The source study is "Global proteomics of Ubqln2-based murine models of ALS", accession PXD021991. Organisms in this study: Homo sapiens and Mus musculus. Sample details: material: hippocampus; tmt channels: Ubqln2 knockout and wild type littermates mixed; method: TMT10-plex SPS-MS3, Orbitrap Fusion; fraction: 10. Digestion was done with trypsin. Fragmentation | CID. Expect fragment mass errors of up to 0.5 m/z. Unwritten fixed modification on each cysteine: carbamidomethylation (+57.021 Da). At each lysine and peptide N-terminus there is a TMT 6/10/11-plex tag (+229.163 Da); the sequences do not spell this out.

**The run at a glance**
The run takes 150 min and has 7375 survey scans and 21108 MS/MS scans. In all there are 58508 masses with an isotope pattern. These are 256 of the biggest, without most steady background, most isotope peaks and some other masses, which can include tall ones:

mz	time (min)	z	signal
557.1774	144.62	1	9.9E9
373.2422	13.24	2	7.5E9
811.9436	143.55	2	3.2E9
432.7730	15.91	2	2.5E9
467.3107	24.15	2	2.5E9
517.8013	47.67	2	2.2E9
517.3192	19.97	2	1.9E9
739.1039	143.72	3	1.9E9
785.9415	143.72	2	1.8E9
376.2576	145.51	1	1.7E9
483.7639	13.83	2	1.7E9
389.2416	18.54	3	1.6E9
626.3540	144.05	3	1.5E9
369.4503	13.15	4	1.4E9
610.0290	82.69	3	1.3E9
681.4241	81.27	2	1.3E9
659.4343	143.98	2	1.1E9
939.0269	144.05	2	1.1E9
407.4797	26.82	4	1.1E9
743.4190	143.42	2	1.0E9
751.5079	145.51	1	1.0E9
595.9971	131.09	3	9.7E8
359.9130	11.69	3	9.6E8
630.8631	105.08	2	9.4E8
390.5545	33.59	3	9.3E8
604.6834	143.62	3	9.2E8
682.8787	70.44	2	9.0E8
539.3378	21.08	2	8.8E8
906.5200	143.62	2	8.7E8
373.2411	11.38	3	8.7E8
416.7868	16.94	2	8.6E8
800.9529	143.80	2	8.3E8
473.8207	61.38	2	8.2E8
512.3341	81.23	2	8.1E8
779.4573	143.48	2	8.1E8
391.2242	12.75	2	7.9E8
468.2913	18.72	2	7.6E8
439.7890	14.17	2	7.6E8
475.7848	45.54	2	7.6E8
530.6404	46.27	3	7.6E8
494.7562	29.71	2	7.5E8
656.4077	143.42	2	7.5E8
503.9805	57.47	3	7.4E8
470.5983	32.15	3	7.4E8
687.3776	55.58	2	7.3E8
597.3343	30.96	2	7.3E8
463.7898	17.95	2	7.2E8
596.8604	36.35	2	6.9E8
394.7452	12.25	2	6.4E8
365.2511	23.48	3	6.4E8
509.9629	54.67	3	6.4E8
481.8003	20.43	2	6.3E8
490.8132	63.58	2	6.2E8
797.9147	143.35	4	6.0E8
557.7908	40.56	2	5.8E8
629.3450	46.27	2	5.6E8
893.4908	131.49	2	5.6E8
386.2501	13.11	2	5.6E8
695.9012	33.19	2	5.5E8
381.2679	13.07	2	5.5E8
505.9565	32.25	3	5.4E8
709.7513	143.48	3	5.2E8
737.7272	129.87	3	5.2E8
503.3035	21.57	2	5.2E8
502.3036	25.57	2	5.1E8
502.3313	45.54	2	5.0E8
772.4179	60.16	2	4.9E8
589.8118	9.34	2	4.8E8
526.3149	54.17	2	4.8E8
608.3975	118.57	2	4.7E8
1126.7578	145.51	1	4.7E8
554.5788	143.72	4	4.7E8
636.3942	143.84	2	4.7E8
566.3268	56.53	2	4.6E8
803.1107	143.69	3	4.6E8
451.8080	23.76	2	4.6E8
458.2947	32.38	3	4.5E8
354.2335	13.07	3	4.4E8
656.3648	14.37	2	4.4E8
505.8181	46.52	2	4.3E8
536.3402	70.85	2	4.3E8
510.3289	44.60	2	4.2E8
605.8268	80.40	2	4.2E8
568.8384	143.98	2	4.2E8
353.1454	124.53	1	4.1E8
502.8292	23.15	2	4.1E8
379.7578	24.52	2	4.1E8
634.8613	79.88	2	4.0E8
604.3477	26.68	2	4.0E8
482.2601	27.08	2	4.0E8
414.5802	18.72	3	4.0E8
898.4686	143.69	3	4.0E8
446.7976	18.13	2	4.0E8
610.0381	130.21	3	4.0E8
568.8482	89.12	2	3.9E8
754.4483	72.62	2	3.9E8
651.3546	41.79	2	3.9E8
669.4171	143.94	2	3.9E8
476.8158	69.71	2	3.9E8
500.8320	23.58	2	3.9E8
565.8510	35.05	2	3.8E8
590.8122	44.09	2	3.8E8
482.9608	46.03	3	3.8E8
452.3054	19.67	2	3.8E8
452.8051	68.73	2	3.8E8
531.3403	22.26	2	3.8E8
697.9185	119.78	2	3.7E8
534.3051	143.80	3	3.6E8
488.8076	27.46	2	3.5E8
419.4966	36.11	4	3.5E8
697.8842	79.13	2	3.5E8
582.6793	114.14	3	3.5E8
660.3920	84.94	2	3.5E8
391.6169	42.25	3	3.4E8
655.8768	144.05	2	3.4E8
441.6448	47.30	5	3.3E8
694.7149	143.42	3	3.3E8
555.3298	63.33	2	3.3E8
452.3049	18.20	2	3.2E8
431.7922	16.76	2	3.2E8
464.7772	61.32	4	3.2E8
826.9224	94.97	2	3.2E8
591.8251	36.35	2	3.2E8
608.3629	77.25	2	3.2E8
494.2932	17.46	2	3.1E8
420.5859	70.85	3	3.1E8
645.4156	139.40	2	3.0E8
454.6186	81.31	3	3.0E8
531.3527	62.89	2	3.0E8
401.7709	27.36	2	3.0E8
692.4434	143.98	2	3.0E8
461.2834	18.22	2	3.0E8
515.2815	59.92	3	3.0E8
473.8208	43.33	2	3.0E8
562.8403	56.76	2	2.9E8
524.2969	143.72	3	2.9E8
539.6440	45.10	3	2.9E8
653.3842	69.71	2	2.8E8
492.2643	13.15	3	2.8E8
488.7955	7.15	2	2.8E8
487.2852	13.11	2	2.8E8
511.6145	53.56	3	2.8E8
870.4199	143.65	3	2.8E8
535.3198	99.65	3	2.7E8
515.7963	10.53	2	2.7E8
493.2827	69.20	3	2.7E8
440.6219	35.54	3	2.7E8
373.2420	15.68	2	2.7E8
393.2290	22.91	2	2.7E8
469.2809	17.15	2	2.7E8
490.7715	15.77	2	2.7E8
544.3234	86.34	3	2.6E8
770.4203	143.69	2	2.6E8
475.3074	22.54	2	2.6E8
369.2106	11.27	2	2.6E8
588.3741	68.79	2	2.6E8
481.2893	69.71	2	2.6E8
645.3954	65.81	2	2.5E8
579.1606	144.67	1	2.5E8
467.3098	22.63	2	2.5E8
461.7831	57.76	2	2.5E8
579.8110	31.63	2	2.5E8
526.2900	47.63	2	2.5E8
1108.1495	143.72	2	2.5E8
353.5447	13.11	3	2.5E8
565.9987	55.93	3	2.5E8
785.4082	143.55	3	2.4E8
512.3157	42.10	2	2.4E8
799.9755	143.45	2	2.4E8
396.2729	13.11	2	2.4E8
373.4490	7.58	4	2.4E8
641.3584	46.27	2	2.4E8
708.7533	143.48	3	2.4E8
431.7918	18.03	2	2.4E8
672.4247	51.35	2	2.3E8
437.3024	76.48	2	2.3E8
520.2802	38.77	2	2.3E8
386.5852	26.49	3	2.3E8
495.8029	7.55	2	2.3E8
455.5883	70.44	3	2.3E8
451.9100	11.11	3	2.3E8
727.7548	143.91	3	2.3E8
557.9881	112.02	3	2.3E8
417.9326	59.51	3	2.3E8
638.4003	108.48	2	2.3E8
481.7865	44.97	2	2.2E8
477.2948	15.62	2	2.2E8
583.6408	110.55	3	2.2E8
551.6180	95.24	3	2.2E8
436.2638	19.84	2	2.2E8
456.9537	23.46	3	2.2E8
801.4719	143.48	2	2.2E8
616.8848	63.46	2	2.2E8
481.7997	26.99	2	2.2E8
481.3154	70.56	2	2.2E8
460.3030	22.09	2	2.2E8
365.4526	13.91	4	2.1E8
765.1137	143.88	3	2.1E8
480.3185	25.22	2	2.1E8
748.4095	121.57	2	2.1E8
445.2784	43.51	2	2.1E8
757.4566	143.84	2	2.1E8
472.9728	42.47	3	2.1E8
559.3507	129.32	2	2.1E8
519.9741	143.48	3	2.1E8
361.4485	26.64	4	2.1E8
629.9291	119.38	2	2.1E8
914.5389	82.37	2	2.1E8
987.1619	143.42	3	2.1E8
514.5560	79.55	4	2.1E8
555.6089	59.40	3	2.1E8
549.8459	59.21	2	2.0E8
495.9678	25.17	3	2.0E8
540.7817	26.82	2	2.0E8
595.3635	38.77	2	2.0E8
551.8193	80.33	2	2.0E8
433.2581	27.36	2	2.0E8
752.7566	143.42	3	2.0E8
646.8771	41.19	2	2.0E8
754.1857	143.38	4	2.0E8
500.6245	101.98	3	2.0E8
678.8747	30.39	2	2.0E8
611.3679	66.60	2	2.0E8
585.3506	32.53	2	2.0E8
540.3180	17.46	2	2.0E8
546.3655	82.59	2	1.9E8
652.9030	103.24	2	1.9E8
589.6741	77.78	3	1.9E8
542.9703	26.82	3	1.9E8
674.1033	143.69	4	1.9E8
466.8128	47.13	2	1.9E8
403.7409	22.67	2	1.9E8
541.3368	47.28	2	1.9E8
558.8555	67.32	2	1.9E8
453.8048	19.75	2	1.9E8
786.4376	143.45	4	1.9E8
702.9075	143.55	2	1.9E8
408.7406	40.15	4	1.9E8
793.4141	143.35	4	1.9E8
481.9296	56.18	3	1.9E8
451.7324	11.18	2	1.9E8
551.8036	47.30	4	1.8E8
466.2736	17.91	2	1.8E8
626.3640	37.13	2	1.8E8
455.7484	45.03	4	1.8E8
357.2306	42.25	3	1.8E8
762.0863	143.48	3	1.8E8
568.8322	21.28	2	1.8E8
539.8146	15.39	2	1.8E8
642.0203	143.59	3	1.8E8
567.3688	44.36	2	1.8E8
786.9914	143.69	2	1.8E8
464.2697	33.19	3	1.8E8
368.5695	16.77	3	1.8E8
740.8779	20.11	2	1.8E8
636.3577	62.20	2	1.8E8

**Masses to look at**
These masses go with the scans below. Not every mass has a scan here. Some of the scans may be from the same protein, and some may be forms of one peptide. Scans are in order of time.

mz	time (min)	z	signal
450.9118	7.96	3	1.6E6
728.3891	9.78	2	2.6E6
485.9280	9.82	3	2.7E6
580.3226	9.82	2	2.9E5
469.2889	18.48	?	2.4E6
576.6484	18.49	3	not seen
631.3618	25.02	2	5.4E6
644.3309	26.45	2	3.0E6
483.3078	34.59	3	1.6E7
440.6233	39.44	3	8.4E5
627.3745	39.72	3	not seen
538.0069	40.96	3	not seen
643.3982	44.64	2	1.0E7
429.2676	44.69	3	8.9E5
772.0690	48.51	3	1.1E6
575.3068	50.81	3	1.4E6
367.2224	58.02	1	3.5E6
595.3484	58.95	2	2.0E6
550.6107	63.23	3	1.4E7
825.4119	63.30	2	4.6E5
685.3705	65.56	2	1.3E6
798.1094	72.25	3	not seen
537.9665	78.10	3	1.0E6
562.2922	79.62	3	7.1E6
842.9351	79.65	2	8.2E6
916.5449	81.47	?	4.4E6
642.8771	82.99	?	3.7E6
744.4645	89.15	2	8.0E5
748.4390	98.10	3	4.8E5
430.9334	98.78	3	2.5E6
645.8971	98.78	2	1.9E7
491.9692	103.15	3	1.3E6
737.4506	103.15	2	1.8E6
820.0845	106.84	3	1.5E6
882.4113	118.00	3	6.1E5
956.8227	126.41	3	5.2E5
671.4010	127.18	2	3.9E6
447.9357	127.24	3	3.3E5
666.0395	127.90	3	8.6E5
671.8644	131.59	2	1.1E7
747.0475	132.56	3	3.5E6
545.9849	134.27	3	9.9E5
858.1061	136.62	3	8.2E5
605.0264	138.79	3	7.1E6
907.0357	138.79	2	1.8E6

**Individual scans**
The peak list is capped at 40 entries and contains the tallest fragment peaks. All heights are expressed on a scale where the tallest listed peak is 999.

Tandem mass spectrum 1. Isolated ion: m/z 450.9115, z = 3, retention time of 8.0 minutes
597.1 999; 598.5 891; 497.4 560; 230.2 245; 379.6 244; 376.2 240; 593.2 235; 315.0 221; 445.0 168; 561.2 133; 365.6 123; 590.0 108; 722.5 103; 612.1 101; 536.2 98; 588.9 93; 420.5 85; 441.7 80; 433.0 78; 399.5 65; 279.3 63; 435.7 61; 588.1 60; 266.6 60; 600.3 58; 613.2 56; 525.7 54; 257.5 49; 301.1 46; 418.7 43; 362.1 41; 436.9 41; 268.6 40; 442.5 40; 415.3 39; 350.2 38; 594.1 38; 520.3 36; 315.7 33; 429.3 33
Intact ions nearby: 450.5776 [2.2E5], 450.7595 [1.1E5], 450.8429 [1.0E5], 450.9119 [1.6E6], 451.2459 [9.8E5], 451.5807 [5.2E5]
Top candidate: AGRDEGCK (0.99)
Fragment ions: 301.1 b1 | 315.0 b4 2+ | 376.2 y1 | 379.6 b5 2+ | 445.0 precursor-H2O 3+ | 497.4 y6 2+ | 525.7 y7 2+ | 536.2 y2 | 593.2 y3 | 594.1 y3 M+1 | 722.5 y4

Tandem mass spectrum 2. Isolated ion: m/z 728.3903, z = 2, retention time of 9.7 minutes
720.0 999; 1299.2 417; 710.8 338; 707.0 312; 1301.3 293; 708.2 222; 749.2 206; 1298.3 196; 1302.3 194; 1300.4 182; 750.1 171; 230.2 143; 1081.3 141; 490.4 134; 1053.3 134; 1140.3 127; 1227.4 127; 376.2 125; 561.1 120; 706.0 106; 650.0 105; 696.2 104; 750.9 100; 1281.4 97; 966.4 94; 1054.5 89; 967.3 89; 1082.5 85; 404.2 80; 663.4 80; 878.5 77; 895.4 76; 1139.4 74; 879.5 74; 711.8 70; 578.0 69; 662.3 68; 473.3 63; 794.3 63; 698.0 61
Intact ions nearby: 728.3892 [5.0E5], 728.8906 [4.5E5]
Top candidate: SSSSESTANK (0.99)
Fragment ions: 376.2 y1 | 404.2 b2 | 490.4 y2 | 561.1 y3 | 578.0 b4 | 662.3 y4 | 707.0 b5 | 749.2 y5 | 794.3 b6 | 878.5 y6 | 895.4 b7 | 966.4 b8 | 1139.4 y9

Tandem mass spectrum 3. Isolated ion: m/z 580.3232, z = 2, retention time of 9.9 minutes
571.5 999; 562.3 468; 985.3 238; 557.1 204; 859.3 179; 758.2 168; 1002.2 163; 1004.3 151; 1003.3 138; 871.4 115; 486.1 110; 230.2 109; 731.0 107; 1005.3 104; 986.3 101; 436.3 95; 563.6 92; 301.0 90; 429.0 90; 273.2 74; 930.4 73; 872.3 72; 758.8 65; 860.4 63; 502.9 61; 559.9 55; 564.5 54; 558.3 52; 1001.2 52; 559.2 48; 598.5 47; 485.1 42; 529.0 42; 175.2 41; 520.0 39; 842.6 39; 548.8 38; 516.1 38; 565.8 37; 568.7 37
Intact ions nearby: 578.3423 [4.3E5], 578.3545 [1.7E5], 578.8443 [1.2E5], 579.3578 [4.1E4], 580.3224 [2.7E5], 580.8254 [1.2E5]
Top candidate: AQGASNLNR (0.99)
Fragment ions: 301.0 b1 | 429.0 b2 | 486.1 b3 | 516.1 y4 | 557.1 b4 | 558.3 b4 M+1 | 571.5 precursor-H2O 2+ | 731.0 y7 | 758.2 b6 | 859.3 y8 | 860.4 y8 M+1 | 871.4 b7 | 872.3 b7 M+1 | 985.3 b8 | 986.3 b8 M+1

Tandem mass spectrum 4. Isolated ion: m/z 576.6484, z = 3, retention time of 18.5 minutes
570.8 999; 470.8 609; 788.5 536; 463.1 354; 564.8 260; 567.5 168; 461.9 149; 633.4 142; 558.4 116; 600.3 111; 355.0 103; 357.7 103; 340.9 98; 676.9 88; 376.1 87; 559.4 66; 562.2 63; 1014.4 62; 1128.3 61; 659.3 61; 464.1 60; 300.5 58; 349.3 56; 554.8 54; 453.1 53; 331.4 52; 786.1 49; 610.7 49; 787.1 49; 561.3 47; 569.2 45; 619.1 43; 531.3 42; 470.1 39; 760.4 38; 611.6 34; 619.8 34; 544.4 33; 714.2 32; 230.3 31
Top candidate: TVTQEPENHSK (0.99)
Fragment ions: 300.5 y3 2+ | 357.7 y4 2+ | 376.1 y1 | 461.9 y6-H2O 2+ | 463.1 y2 | 464.1 y2 M+1 | 470.8 y6 2+ | 531.3 b3 | 564.8 b8 2+ | 570.8 precursor-H2O 3+ | 600.3 y3 | 633.4 b9 2+ | 659.3 b4 | 676.9 b10 2+ | 714.2 y4 | 788.5 b5 | 1014.4 b7 | 1128.3 b8

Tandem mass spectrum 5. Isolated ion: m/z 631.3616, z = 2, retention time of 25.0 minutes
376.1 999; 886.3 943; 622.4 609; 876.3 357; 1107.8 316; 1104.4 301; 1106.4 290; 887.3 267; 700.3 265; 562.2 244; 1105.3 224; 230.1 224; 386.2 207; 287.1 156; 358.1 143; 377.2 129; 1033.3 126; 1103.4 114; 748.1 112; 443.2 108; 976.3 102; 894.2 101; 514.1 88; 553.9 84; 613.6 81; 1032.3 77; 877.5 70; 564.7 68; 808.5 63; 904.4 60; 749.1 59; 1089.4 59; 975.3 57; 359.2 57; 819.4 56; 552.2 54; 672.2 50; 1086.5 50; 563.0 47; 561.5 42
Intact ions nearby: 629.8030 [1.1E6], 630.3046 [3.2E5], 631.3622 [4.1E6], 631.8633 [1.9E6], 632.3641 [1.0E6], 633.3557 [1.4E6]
Top candidate: GVGAGEADK (0.99)
Fragment ions: 287.1 b1 | 358.1 a2 or y1-H2O | 376.1 y1 | 377.2 y1 M+1 | 386.2 b2 | 443.2 b3 | 514.1 b4 | 562.2 y3 | 622.4 precursor-H2O 2+ | 672.2 a6 | 700.3 b6 | 748.1 y5 | 749.1 y5 M+1 | 819.4 y6 | 876.3 y7 | 886.3 b8 | 887.3 b8 M+1 | 975.3 y8

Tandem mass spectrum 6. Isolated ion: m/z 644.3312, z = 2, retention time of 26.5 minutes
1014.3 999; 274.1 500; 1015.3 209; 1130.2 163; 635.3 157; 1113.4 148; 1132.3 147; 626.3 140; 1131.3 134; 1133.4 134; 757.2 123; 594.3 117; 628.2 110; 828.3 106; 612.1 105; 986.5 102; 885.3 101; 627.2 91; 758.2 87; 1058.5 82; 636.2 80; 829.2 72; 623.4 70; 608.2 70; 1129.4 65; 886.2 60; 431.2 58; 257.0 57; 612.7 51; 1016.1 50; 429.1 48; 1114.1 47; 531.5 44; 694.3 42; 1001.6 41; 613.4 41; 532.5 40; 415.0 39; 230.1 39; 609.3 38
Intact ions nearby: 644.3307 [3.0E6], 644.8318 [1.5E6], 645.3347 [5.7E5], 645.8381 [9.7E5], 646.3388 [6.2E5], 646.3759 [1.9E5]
Top candidate: GGSYYAGEVR (0.99)
Fragment ions: 274.1 y2 | 429.1 y7 2+ | 431.2 b3 | 594.3 b4 | 635.3 precursor-H2O 2+ | 694.3 y6 | 757.2 b5 | 828.3 b6 | 829.2 b6 M+1 | 885.3 b7 | 886.2 b7 M+1 | 1014.3 b8 | 1015.3 b8 M+1 | 1113.4 b9

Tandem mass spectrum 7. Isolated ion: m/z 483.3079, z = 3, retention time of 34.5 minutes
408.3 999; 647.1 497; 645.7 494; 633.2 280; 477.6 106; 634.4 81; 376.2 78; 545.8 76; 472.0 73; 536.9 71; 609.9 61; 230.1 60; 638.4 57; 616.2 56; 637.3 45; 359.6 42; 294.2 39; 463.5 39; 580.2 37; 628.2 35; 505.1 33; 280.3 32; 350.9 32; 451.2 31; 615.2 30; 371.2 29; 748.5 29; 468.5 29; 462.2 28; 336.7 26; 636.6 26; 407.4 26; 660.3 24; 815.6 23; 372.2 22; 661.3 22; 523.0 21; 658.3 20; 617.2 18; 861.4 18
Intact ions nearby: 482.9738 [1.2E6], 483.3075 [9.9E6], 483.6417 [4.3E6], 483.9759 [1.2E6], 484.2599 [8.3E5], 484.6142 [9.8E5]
Top candidate: KIDAGEK (0.98)
Fragment ions: 376.2 y1 | 408.3 b3 2+ | 477.6 precursor-H2O 3+ | 505.1 y2 | 536.9 b6 2+ | 633.2 y4 | 634.4 y4 M+1 | 815.6 b3 | 861.4 y6

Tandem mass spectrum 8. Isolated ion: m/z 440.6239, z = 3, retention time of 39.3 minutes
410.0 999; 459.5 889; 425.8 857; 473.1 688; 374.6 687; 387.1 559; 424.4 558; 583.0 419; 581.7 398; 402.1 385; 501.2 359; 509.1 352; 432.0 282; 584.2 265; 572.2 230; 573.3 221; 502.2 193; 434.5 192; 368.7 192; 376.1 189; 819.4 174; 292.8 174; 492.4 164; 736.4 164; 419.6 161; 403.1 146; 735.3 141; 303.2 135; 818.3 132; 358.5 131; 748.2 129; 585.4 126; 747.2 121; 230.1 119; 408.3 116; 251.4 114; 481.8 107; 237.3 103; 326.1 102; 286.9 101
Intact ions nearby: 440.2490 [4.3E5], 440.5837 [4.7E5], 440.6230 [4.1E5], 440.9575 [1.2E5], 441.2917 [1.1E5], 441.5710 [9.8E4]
Top candidate: RAPPPVPK (0.95)
Fragment ions: 237.3 y2 2+ | 326.1 b4 2+ | 374.6 b5 2+ | 376.1 y1 | 424.4 b6 2+ | 434.5 precursor-H2O 3+ | 473.1 y2 | 572.2 y3 | 748.2 b5

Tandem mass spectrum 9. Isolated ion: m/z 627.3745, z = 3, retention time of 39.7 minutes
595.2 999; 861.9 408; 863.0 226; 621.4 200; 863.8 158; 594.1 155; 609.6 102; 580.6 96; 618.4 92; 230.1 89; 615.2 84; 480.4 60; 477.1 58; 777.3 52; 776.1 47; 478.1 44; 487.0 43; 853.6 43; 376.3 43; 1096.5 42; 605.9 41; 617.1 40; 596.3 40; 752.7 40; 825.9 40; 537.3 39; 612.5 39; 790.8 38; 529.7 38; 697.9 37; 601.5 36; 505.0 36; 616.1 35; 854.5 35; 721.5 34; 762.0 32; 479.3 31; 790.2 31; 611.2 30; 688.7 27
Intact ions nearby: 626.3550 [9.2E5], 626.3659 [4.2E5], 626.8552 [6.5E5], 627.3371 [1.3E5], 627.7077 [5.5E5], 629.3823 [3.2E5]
Top candidate: ANAEKTSGSSIK (0.99)
Fragment ions: 376.3 y1 | 487.0 b5 2+ | 537.3 b6 2+ | 580.6 b7 2+ | 609.6 b8 2+ | 615.2 b4 | 616.1 b4 M+1 | 621.4 precursor-H2O 3+ | 697.9 y9 2+ | 790.8 y11 2+

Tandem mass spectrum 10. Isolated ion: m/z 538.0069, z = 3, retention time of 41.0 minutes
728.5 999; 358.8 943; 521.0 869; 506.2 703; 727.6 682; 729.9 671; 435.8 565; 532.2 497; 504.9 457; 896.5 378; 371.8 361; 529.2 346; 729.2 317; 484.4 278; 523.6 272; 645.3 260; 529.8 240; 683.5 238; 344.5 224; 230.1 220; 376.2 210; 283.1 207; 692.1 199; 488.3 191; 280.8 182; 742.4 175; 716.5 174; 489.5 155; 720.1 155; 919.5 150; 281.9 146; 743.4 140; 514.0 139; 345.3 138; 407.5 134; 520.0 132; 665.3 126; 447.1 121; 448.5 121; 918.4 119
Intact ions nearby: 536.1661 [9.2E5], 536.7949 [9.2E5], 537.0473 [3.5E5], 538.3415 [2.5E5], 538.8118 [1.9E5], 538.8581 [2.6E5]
Top candidate: KEPGPPTAK (0.99)
Fragment ions: 358.8 b2 2+ | 371.8 y5 2+ | 376.2 y1 | 407.5 b3 2+ | 435.8 b4 2+ | 447.1 y2 | 484.4 b5 2+ | 532.2 precursor-H2O 3+ | 645.3 y4 | 716.5 b2 | 742.4 y5 | 896.5 y7

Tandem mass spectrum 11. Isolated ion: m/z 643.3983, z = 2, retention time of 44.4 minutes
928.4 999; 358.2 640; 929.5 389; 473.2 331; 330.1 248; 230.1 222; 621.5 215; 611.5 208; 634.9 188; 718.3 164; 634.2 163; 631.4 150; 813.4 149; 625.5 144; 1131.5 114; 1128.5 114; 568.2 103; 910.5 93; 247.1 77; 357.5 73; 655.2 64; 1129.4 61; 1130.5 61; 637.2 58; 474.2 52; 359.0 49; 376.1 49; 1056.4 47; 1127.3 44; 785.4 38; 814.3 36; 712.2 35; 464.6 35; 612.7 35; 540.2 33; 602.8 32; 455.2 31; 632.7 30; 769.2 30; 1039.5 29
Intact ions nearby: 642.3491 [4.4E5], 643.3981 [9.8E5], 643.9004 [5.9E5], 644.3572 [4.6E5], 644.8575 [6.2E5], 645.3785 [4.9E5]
Top candidate: QPLSGTPK (0.99)
Fragment ions: 330.1 a1 | 358.2 b1 | 376.1 y1 | 473.2 y2 | 474.2 y2 M+1 | 540.2 a3 | 568.2 b3 | 631.4 y4 | 634.2 precursor-H2O 2+ | 637.2 b4-H2O | 655.2 b4 | 712.2 b5 | 718.3 y5 | 785.4 a6 | 813.4 b6 | 910.5 b7 | 928.4 y7 | 929.5 y7 M+1

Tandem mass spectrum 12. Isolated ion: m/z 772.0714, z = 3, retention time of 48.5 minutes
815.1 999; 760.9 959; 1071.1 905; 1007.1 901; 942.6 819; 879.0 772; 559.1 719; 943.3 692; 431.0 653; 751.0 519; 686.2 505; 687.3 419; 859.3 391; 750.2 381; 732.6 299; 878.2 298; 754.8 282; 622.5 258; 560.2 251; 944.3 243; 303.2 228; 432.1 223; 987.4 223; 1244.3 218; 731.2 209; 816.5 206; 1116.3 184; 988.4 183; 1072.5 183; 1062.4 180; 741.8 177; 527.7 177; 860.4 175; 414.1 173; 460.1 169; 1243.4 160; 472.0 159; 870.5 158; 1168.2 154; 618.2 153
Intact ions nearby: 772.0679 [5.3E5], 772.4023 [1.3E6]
Top candidate: MVSALQQQQQQQQQQQR (0.99)
Fragment ions: 303.2 y2 | 414.1 y3-NH3 | 431.0 y3 | 460.1 b2 | 472.0 y7 2+ | 559.1 y4 | 560.2 y4 M+1 | 618.2 b4 | 622.5 b9 2+ | 686.2 b10 2+ | 731.2 b5 | 750.2 b11 2+ | 815.1 y6 | 859.3 b6 | 860.4 b6 M+1 | 878.2 b13 2+ | 942.6 b14 2+ | 943.3 y7 | 944.3 y7 M+1 | 987.4 b7 | 1243.4 b9

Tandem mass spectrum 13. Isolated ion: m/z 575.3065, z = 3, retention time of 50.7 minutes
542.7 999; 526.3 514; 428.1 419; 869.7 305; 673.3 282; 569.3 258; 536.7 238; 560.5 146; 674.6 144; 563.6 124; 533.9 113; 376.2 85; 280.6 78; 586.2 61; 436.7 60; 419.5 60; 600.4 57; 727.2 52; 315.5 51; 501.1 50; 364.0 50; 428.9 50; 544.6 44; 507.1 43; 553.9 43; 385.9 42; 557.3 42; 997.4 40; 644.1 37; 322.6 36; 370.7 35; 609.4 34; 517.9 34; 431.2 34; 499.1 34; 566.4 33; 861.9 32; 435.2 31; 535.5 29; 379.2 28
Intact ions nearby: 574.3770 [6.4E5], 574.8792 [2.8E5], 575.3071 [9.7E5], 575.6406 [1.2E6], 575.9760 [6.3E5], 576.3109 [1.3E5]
Top candidate: STPASPVQS(ph)PSK (0.99)
Fragment ions: 280.6 y3 2+ | 376.2 y1 | 379.2 y5-H3PO4 2+ | 385.9 b6 2+ | 428.1 y5 2+ | 435.2 b7 2+ | 526.3 y7 2+ | 533.9 b9-H3PO4 2+ | 542.7 precursor-H3PO4 3+ | 560.5 y3 | 569.3 precursor-H2O 3+ | 586.2 b4 | 673.3 b5 | 674.6 b11 2+ | 727.2 y4 | 869.7 b7 | 997.4 b8

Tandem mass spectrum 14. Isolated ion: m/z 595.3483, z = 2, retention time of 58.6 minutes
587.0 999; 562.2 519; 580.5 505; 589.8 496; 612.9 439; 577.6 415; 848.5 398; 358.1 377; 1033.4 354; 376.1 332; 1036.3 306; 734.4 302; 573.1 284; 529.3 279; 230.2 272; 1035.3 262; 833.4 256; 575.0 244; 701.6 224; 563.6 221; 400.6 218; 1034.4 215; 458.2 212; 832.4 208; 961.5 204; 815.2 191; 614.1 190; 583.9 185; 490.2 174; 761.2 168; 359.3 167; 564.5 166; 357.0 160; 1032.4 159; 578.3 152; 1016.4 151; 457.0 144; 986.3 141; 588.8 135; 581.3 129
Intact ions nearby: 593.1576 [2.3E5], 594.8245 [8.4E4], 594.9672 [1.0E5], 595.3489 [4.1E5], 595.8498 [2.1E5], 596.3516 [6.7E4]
Top candidate: unidentified

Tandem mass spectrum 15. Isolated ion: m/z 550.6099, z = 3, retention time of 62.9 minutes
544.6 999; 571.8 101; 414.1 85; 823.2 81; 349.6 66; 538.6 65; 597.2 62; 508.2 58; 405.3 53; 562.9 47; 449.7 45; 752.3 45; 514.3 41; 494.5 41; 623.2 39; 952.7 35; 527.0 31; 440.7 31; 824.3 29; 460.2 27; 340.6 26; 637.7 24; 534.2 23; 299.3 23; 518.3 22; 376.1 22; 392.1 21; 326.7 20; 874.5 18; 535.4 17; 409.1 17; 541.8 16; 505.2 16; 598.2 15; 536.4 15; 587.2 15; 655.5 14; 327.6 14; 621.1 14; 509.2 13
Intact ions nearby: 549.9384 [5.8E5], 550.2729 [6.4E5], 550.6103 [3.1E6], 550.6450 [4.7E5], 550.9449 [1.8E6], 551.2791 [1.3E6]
Top candidate: VMHTEAEDVSFR (0.99)
Fragment ions: 299.3 b3 2+ | 349.6 b4 2+ | 392.1 y3-NH3 | 409.1 y3 | 414.1 b5 2+ | 440.7 b6-H2O 2+ | 449.7 b6 2+ | 460.2 b2 | 508.2 y4 | 509.2 y4 M+1 | 514.3 b7 2+ | 544.6 precursor-H2O 3+ | 571.8 b8 2+ | 597.2 b3 | 598.2 b3 M+1 | 623.2 y5 | 752.3 y6 | 823.2 y7 | 824.3 y7 M+1

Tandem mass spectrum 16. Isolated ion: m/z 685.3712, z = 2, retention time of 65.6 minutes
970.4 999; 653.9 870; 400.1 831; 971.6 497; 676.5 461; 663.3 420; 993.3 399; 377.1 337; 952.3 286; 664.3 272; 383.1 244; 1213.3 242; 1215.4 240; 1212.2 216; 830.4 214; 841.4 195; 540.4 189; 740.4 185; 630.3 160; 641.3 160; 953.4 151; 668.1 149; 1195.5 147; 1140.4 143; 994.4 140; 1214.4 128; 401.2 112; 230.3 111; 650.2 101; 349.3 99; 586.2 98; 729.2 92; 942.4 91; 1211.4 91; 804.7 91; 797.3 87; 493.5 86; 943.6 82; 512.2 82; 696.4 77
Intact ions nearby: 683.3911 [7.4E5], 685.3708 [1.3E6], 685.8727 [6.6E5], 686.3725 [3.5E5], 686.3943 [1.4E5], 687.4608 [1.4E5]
Top candidate: FYTVTEPQR (0.99)
Fragment ions: 349.3 a1 | 377.1 b1 | 383.1 y3-NH3 | 400.1 y3 | 401.2 y3 M+1 | 512.2 a2 | 630.3 y5 | 641.3 b3 | 676.5 precursor-H2O 2+ | 729.2 y6 | 740.4 b4 | 830.4 y7 | 841.4 b5 | 970.4 b6 | 993.3 y8 | 994.4 y8 M+1 | 1195.5 b8

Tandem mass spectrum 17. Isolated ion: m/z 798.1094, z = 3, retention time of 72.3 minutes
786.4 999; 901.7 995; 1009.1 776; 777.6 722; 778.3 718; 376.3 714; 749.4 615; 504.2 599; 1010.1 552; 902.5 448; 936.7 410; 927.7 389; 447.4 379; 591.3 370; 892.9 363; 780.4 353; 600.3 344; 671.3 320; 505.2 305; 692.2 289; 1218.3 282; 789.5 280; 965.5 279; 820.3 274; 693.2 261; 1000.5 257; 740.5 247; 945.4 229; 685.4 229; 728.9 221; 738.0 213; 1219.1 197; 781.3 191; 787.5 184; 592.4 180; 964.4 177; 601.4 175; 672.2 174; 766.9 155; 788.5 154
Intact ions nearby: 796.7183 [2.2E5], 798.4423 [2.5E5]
Top candidate: ASLVAQPSTSSQSVQTSGAK (0.90)
Fragment ions: 376.3 y1 | 447.4 y2 | 504.2 y3 | 591.3 y4 | 592.4 y4 M+1 | 600.3 b4 | 601.4 b4 M+1 | 671.3 b5 | 672.2 b5 M+1 | 692.2 y5 | 820.3 y6 | 901.7 b16 2+ | 945.4 b17 2+ | 964.4 b18-H2O 2+ | 965.5 b8-H2O | 1009.1 b19 2+

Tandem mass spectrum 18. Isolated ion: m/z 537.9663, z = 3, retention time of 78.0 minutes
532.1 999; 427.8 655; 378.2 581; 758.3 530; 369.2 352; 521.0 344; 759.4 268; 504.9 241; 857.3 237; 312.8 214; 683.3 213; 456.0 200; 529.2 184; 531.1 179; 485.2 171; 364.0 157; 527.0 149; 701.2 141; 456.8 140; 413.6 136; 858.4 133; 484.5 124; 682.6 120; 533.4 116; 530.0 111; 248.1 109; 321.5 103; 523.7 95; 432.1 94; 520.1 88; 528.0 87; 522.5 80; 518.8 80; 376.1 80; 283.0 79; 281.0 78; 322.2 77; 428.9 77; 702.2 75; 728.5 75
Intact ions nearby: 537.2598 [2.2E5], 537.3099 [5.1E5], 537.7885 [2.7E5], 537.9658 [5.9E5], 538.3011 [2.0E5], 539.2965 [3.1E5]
Top candidate: MGHSLVGGIVQER (0.99)
Fragment ions: 321.5 b4 2+ | 378.2 b5 2+ | 427.8 b6 2+ | 432.1 y3 | 456.0 b7 2+ | 484.5 b8 2+ | 529.2 y10 2+ | 531.1 y4 | 532.1 precursor-H2O 3+ | 701.2 y6 | 702.2 y6 M+1 | 758.3 y7 | 759.4 y7 M+1 | 857.3 y8 | 858.4 y8 M+1

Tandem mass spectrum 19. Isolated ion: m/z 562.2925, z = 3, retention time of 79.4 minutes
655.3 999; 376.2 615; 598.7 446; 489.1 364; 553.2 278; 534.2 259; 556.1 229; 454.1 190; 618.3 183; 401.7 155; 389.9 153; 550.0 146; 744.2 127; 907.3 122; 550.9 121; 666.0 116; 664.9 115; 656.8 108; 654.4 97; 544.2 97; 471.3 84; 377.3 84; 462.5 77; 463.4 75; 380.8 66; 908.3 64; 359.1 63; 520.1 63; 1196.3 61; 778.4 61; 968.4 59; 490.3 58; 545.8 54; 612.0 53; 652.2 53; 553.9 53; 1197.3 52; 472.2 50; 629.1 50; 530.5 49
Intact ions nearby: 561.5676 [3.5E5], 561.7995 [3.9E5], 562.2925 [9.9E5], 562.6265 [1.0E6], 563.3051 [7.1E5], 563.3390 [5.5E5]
Top candidate: NGDIDYCELK (0.99)
Fragment ions: 359.1 y1-NH3 | 376.2 y1 | 377.3 y1 M+1 | 389.9 y4 2+ | 454.1 b6 2+ | 471.3 y5 2+ or y2-H2O | 489.1 y2 | 490.3 y2 M+1 | 534.2 b7 2+ | 556.1 precursor-H2O 3+ | 598.7 b8 2+ | 618.3 y3 | 655.3 b9 2+ | 744.2 b5 | 778.4 y4 | 907.3 b6 | 908.3 b6 M+1 | 1196.3 b8 | 1197.3 b8 M+1

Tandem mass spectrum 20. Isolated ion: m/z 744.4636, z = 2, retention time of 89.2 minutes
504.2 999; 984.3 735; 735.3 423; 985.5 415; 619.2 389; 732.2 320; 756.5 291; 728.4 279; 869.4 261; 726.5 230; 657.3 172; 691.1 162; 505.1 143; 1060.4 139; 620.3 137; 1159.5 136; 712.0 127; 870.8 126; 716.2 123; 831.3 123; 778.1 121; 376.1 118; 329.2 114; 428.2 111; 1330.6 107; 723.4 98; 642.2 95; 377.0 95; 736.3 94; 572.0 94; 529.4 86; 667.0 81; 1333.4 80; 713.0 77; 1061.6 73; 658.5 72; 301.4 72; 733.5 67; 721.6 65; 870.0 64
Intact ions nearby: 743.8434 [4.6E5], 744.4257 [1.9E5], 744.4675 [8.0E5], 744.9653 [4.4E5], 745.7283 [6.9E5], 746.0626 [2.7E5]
Top candidate: VVTQVIN(deam)GAK (0.99)
Fragment ions: 329.2 b1 | 376.1 y1 | 428.2 b2 | 504.2 y3 | 505.1 y3 M+1 | 529.4 b3 | 619.2 y4 | 620.3 y4 M+1 | 657.3 b4 | 658.5 b4 M+1 | 732.2 y5 | 735.3 precursor-H2O 2+ | 756.5 b5 | 831.3 y6 | 869.4 b6 | 984.3 b7 | 985.5 b7 M+1 | 1060.4 y8 | 1061.6 y8 M+1 | 1159.5 y9

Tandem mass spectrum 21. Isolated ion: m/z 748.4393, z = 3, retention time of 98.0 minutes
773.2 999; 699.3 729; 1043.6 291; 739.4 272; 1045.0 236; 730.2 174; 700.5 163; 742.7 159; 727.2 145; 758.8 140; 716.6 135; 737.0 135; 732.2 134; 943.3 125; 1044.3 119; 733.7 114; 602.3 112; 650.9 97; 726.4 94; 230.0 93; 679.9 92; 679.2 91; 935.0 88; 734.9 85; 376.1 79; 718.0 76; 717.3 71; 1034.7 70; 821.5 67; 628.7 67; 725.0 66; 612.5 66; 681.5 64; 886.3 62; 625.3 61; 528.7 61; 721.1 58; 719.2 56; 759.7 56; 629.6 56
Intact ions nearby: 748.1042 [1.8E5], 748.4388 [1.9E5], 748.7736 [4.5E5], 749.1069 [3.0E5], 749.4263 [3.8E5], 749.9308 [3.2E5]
Top candidate: VNSVEQGPFKPPEK (0.99)
Fragment ions: 376.1 y1 | 528.7 y5 2+ | 602.3 y3 | 650.9 y7 2+ | 679.9 y8 2+ | 699.3 y4 | 700.5 y4 M+1 | 742.7 precursor-H2O 3+ | 773.2 b10 2+ | 821.5 b11 2+ | 886.3 b6 | 935.0 b13 2+ | 943.3 b7

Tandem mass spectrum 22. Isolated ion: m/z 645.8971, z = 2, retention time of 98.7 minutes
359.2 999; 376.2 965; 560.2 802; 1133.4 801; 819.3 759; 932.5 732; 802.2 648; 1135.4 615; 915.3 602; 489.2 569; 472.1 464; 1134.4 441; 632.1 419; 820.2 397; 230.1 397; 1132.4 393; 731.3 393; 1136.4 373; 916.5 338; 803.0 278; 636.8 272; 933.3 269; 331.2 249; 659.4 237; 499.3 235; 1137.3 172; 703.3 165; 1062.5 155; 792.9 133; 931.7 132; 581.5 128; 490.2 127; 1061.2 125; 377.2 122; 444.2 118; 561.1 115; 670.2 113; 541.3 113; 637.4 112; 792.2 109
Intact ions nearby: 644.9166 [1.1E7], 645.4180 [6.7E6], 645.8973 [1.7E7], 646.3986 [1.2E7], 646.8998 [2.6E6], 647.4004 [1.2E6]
Top candidate: EICVAIK (0.99)
Fragment ions: 331.2 a1 | 359.2 b1 | 376.2 y1 | 377.2 y1 M+1 | 444.2 a2 | 472.1 b2 | 489.2 y2 | 490.2 y2 M+1 | 560.2 y3 | 561.1 y3 M+1 | 632.1 b3 | 636.8 precursor-H2O 2+ | 659.4 y4 | 703.3 a4 | 731.3 b4 | 802.2 b5 | 803.0 b5 M+1 | 819.3 y5 | 820.2 y5 M+1 | 915.3 b6 | 916.5 b6 M+1 | 932.5 y6

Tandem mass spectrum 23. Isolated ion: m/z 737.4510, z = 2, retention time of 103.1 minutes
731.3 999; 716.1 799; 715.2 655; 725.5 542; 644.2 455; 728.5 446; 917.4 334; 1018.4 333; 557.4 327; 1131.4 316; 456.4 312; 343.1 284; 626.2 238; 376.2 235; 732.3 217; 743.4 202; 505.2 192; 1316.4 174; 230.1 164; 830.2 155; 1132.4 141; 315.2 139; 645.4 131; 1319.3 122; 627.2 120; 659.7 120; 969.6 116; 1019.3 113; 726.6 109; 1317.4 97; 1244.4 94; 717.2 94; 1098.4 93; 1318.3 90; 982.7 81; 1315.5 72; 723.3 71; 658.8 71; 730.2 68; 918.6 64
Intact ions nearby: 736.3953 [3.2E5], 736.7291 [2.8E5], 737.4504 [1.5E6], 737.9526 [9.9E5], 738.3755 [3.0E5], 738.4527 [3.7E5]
Top candidate: LLTSVPEEK (0.99)
Fragment ions: 315.2 a1 | 343.1 b1 | 376.2 y1 | 456.4 b2 | 505.2 y2 | 557.4 b3 | 644.2 b4 | 728.5 precursor-H2O 2+ | 731.3 y4 | 732.3 y4 M+1 | 743.4 b5 | 830.2 y5 | 917.4 y6 | 918.6 y6 M+1 | 969.6 b7 | 1018.4 y7 | 1019.3 y7 M+1 | 1098.4 b8 | 1131.4 y8 | 1132.4 y8 M+1

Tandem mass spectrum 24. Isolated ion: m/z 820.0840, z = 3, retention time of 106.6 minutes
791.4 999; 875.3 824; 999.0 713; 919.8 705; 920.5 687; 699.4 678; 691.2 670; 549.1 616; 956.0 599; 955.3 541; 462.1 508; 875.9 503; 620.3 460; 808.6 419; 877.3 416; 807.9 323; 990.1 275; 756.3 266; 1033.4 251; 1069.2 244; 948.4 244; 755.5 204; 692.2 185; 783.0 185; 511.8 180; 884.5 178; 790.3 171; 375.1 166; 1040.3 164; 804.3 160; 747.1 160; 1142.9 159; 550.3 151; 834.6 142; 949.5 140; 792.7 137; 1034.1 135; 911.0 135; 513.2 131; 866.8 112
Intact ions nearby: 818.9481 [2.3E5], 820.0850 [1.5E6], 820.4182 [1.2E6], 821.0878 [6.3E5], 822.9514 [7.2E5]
Top candidate: GALQDGPTADANGLASVAASSAER (0.90)
Fragment ions: 375.1 y3 | 462.1 y4 | 549.1 y5 | 550.3 y5 M+1 | 620.3 y6 | 691.2 y7 | 692.2 y7 M+1 | 699.4 b13 2+ | 756.3 b14 2+ | 790.3 y8 | 791.4 b15 2+ | 875.3 b17-H2O 2+ | 877.3 y9 | 884.5 b17 2+ | 911.0 b18-H2O 2+ | 919.8 b18 2+ | 948.4 y10 | 949.5 y10 M+1 | 956.0 b19 2+ | 990.1 b20-H2O 2+ | 999.0 b20 2+ | 1033.4 b21-H2O 2+ | 1040.3 b9 | 1069.2 b22-H2O 2+ | 1142.9 b23 2+

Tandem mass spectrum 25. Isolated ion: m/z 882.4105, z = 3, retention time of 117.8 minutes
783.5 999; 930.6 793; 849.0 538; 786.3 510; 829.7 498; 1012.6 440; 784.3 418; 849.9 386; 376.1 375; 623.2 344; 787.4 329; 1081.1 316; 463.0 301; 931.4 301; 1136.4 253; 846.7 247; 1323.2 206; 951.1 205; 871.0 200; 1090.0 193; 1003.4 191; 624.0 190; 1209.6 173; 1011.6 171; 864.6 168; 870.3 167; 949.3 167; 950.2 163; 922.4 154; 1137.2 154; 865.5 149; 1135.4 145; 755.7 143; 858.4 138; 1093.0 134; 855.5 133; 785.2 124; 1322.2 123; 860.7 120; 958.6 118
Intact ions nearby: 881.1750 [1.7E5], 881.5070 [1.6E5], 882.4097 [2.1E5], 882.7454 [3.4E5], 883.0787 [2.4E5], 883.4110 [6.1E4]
Top candidate: AFTSEEELGENEMYYCSK (0.90)
Fragment ions: 376.1 y1 | 463.0 y2 | 623.2 y3 | 755.7 y10 2+ | 783.5 b12 2+ | 786.3 y4 | 787.4 y4 M+1 | 849.0 b13 2+ | 930.6 b14 2+ | 949.3 y5 | 1011.6 b15 2+ | 1135.4 b17 2+ | 1136.4 b8 | 1137.2 b8 M+1 | 1322.2 b10

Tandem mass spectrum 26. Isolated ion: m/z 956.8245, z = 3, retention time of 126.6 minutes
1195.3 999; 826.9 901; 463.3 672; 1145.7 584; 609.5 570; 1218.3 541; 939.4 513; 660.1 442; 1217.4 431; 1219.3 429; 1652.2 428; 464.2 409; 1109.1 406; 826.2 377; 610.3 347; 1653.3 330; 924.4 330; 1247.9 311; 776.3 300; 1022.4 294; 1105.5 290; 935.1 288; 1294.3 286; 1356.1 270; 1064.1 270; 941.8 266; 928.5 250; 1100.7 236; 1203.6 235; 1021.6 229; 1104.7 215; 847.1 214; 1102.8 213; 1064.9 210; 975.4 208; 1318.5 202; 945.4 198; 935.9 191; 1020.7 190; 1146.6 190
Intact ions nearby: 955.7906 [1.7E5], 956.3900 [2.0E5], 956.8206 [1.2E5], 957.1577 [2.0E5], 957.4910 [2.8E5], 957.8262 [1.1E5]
Top candidate: SSLLDTQGDFQETPVDQDTVSK (0.60)
Fragment ions: 463.3 y2 | 609.5 y9 2+ | 660.1 y10 2+ | 776.3 b12 2+ | 826.2 b13 2+ | 924.4 b15 2+ | 1021.6 y7 | 1203.6 b20 2+ | 1217.4 y9 | 1318.5 y10

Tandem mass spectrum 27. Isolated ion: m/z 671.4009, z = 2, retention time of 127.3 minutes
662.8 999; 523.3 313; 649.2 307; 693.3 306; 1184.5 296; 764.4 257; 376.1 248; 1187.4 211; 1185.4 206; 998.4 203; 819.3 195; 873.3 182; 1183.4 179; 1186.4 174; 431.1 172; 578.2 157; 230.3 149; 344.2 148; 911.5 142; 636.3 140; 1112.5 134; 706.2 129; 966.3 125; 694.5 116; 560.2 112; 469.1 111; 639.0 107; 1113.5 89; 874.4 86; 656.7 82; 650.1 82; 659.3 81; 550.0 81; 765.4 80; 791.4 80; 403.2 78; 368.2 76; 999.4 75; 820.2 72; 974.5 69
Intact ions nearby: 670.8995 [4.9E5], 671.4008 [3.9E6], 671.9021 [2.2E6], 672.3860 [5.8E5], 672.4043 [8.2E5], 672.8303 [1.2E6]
Top candidate: NSFAGLFK (0.99)
Fragment ions: 376.1 y1 | 403.2 a2 | 431.1 b2 | 523.3 y2 | 560.2 b3-H2O | 578.2 b3 | 636.3 y3 | 649.2 b4 | 650.1 b4 M+1 | 693.3 y4 | 706.2 b5 | 764.4 y5 | 765.4 y5 M+1 | 791.4 a6 | 819.3 b6 | 820.2 b6 M+1 | 911.5 y6 | 966.3 b7 | 998.4 y7 | 999.4 y7 M+1

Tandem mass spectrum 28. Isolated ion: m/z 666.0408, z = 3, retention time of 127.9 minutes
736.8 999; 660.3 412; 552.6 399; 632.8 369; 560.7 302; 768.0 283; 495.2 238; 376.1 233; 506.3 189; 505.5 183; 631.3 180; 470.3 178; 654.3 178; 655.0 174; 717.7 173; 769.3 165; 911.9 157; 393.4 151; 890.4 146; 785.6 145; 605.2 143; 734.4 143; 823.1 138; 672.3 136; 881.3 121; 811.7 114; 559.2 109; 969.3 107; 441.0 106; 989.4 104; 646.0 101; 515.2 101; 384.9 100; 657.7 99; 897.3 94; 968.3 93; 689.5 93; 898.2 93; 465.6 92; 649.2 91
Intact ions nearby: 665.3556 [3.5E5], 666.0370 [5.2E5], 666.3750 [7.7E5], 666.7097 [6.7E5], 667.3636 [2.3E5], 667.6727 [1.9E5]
Top candidate: SLELIATAAEHSNAAIR (0.99)
Fragment ions: 559.2 b3 | 560.7 y16 3+ | 631.3 y6 | 660.3 precursor-H2O 3+ | 672.3 b4 | 785.6 b5 | 897.3 y8 | 911.9 b16 2+ | 968.3 y9

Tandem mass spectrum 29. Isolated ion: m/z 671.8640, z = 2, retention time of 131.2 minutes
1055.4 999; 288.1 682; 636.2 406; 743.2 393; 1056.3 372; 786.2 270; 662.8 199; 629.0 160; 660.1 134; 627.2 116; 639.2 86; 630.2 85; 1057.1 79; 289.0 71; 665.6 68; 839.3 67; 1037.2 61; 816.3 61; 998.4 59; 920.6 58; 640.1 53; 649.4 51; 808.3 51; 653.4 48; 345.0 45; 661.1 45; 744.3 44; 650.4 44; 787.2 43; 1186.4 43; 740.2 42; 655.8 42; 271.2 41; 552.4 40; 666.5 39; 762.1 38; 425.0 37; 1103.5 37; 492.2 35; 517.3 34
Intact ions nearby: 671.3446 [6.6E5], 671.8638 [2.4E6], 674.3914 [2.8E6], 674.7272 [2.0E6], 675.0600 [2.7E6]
Top candidate: DFFTVTDLR (0.95)
Fragment ions: 288.1 y2 | 345.0 b1 | 492.2 b2 | 639.2 b3 | 662.8 precursor-H2O 2+ | 740.2 b4 | 839.3 b5 | 998.4 y8 | 1055.4 b7 | 1056.3 b7 M+1

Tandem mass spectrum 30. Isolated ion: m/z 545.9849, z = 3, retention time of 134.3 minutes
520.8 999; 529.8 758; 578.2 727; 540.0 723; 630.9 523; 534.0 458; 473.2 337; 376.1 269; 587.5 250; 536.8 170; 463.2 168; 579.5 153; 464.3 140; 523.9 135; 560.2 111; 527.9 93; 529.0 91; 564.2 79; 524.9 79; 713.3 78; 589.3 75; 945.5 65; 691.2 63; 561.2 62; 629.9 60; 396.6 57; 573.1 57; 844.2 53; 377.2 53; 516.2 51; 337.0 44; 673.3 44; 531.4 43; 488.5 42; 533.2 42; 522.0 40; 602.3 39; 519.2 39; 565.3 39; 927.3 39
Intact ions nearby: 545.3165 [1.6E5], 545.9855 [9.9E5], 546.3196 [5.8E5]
Top candidate: IELQMTLDSK (0.99)
Fragment ions: 376.1 y1 | 377.2 y1 M+1 | 396.6 y5 2+ | 463.2 y2 | 473.2 b6 2+ | 520.8 b7-H2O 2+ | 529.8 b7 2+ | 540.0 precursor-H2O 3+ | 560.2 y3-H2O | 578.2 y3 | 587.5 b8 2+ | 630.9 b9 2+ | 673.3 y4-H2O | 691.2 y4 | 713.3 b4 | 844.2 b5 | 945.5 b6

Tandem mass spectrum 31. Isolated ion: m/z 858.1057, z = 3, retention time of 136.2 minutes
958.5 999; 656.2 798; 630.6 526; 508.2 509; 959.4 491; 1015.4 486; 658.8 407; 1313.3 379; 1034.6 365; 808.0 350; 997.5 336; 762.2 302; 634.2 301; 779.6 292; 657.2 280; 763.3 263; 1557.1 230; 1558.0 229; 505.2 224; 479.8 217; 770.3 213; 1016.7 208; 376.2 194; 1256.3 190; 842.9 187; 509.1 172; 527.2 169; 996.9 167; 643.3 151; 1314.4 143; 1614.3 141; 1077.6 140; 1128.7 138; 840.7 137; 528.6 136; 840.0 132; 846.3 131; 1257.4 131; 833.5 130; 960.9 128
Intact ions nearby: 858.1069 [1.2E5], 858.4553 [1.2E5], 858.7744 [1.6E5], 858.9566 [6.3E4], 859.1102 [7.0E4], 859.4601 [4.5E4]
Top candidate: SPLEPVCEDGPFGPVQEEK (0.99)
Fragment ions: 376.2 y1 | 479.8 y6 2+ | 505.2 y2 | 508.2 y7 2+ | 527.2 b3 | 630.6 y9 2+ | 634.2 y3 | 656.2 b4 | 658.8 y10 2+ | 762.2 y4 | 770.3 b12-H2O 2+ | 779.6 b12 2+ | 808.0 b13 2+ | 958.5 y6 | 959.4 y6 M+1 | 960.9 b16-H2O 2+ | 1015.4 y7 | 1034.6 b17 2+ | 1128.7 y18 2+ | 1256.3 b9 | 1257.4 b9 M+1 | 1313.3 b10 | 1314.4 b10 M+1

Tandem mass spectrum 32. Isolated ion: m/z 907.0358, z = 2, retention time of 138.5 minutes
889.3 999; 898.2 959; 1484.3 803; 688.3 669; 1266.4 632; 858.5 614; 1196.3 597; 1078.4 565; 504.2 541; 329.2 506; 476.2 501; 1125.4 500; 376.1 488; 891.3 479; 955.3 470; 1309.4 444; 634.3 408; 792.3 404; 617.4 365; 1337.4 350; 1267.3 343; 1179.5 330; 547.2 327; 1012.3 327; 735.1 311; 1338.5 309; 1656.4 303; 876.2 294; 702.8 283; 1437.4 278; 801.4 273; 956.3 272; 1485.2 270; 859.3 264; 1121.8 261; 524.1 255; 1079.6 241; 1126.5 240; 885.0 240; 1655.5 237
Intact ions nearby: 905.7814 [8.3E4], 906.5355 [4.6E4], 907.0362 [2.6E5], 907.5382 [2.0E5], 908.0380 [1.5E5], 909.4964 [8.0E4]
Top candidate: VFASTGYGIAIQK (0.99)
Fragment ions: 329.2 b1 | 376.1 y1 | 476.2 b2 | 504.2 y2 | 547.2 b3 | 617.4 y3 | 634.3 b4 | 688.3 y4 | 735.1 b5 | 792.3 b6 | 801.4 y5 | 858.5 y6 | 859.3 y6 M+1 | 898.2 precursor-H2O 2+ | 955.3 b7 | 956.3 b7 M+1 | 1012.3 b8 | 1078.4 y8 | 1125.4 b9 | 1126.5 b9 M+1 | 1179.5 y9 | 1196.3 b10 | 1266.4 y10 | 1267.3 y10 M+1 | 1309.4 b11 | 1337.4 y11 | 1338.5 y11 M+1 | 1437.4 b12

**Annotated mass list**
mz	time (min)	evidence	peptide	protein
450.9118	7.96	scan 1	AGRDEGCK	Grin2b (or a close relative)
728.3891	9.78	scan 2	SSSSESTANK	Sorcs2
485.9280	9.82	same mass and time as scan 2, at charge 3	SSSSESTANK	Sorcs2
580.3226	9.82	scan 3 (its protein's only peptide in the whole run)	AQGASNLNR	Nav3 (rests on one peptide)
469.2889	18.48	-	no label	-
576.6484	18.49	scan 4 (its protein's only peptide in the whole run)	TVTQEPENHSK	Abcd2 (rests on one peptide)
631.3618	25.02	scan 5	GVGAGEADK	Rps6kc1
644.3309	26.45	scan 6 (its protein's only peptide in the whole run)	GGSYYAGEVR	Ajm1 (rests on one peptide)
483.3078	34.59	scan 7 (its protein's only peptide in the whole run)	KIDAGEK	ZNF506 (rests on one peptide)
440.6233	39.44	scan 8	RAPPPVPK	Dlgap1
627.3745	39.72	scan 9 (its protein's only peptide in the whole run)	ANAEKTSGSSIK	Atp5f1e (rests on one peptide)
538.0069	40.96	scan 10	KEPGPPTAK	Zkscan1
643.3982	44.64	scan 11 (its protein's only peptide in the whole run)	QPLSGTPK	Sfr1 (rests on one peptide)
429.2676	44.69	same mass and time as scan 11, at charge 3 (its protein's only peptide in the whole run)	QPLSGTPK	Sfr1 (rests on one peptide)
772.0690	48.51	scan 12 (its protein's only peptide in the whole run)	MVSALQQQQQQQQQQQR	Tnrc6b (rests on one peptide)
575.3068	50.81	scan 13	STPASPVQS(ph)PSK	Add2
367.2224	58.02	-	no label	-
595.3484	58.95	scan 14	no label	-
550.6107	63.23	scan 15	VMHTEAEDVSFR	Nrxn3
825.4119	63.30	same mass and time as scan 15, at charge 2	VMHTEAEDVSFR	Nrxn3
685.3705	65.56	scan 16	FYTVTEPQR	Rps6kc1
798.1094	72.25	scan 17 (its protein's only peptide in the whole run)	ASLVAQPSTSSQSVQTSGAK	Saysd1 (rests on one peptide)
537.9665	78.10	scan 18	MGHSLVGGIVQER	Flrt2
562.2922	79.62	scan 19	NGDIDYCELK	Nrxn3
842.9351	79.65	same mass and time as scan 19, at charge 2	NGDIDYCELK	Nrxn3
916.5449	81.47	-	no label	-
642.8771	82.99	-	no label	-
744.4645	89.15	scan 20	VVTQVIN(deam)GAK	Nrxn3
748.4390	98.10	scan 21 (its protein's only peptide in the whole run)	VNSVEQGPFKPPEK	Vav3 (rests on one peptide)
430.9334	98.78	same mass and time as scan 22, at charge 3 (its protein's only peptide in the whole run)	EICVAIK	Epha4 (rests on one peptide)
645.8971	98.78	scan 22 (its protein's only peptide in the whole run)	EICVAIK	Epha4 (rests on one peptide)
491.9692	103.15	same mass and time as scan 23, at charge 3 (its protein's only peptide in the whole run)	LLTSVPEEK	Pdyn (rests on one peptide)
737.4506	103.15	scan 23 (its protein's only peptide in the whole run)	LLTSVPEEK	Pdyn (rests on one peptide)
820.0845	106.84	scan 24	GALQDGPTADANGLASVAASSAER	Mical3
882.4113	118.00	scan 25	AFTSEEELGENEMYYCSK	Usp32
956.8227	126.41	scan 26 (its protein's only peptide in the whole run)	SSLLDTQGDFQETPVDQDTVSK (uncertain)	Sanbr, if the peptide is right (rests on one peptide)
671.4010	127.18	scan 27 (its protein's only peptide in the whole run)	NSFAGLFK	Lrrtm1 (rests on one peptide)
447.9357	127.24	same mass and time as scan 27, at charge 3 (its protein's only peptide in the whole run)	NSFAGLFK	Lrrtm1 (rests on one peptide)
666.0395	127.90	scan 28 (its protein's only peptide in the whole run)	SLELIATAAEHSNAAIR	Fgd1 (rests on one peptide)
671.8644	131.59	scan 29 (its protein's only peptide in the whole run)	DFFTVTDLR	Ntng1 (rests on one peptide)
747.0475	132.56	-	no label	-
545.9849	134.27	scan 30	IELQMTLDSK	Rock2
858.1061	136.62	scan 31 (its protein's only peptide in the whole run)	SPLEPVCEDGPFGPVQEEK	Tbc1d1 (rests on one peptide)
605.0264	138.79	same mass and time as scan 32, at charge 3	VFASTGYGIAIQK	Grin2b
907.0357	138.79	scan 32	VFASTGYGIAIQK	Grin2b

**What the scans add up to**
- Scans 1 and 32: 2 peptides of Glutamate receptor ionotropic, NMDA 2B (Grin2b, Q01097). These scans cover residues 740-747 and 756-768 of its 1482 residues. 1 of the peptides could also come from a close relative.
- Scans 5 and 16: 2 peptides of Ribosomal protein S6 kinase delta-1 (Rps6kc1, Q8BLK9). These scans cover residues 14-22 and 862-870 of its 1056 residues.
- Scans 15, 19 and 20: 3 peptides of Neurexin-3 (Nrxn3, Q6P9K9). These scans cover residues 701-712, 851-860 and 975-984 of its 1571 residues.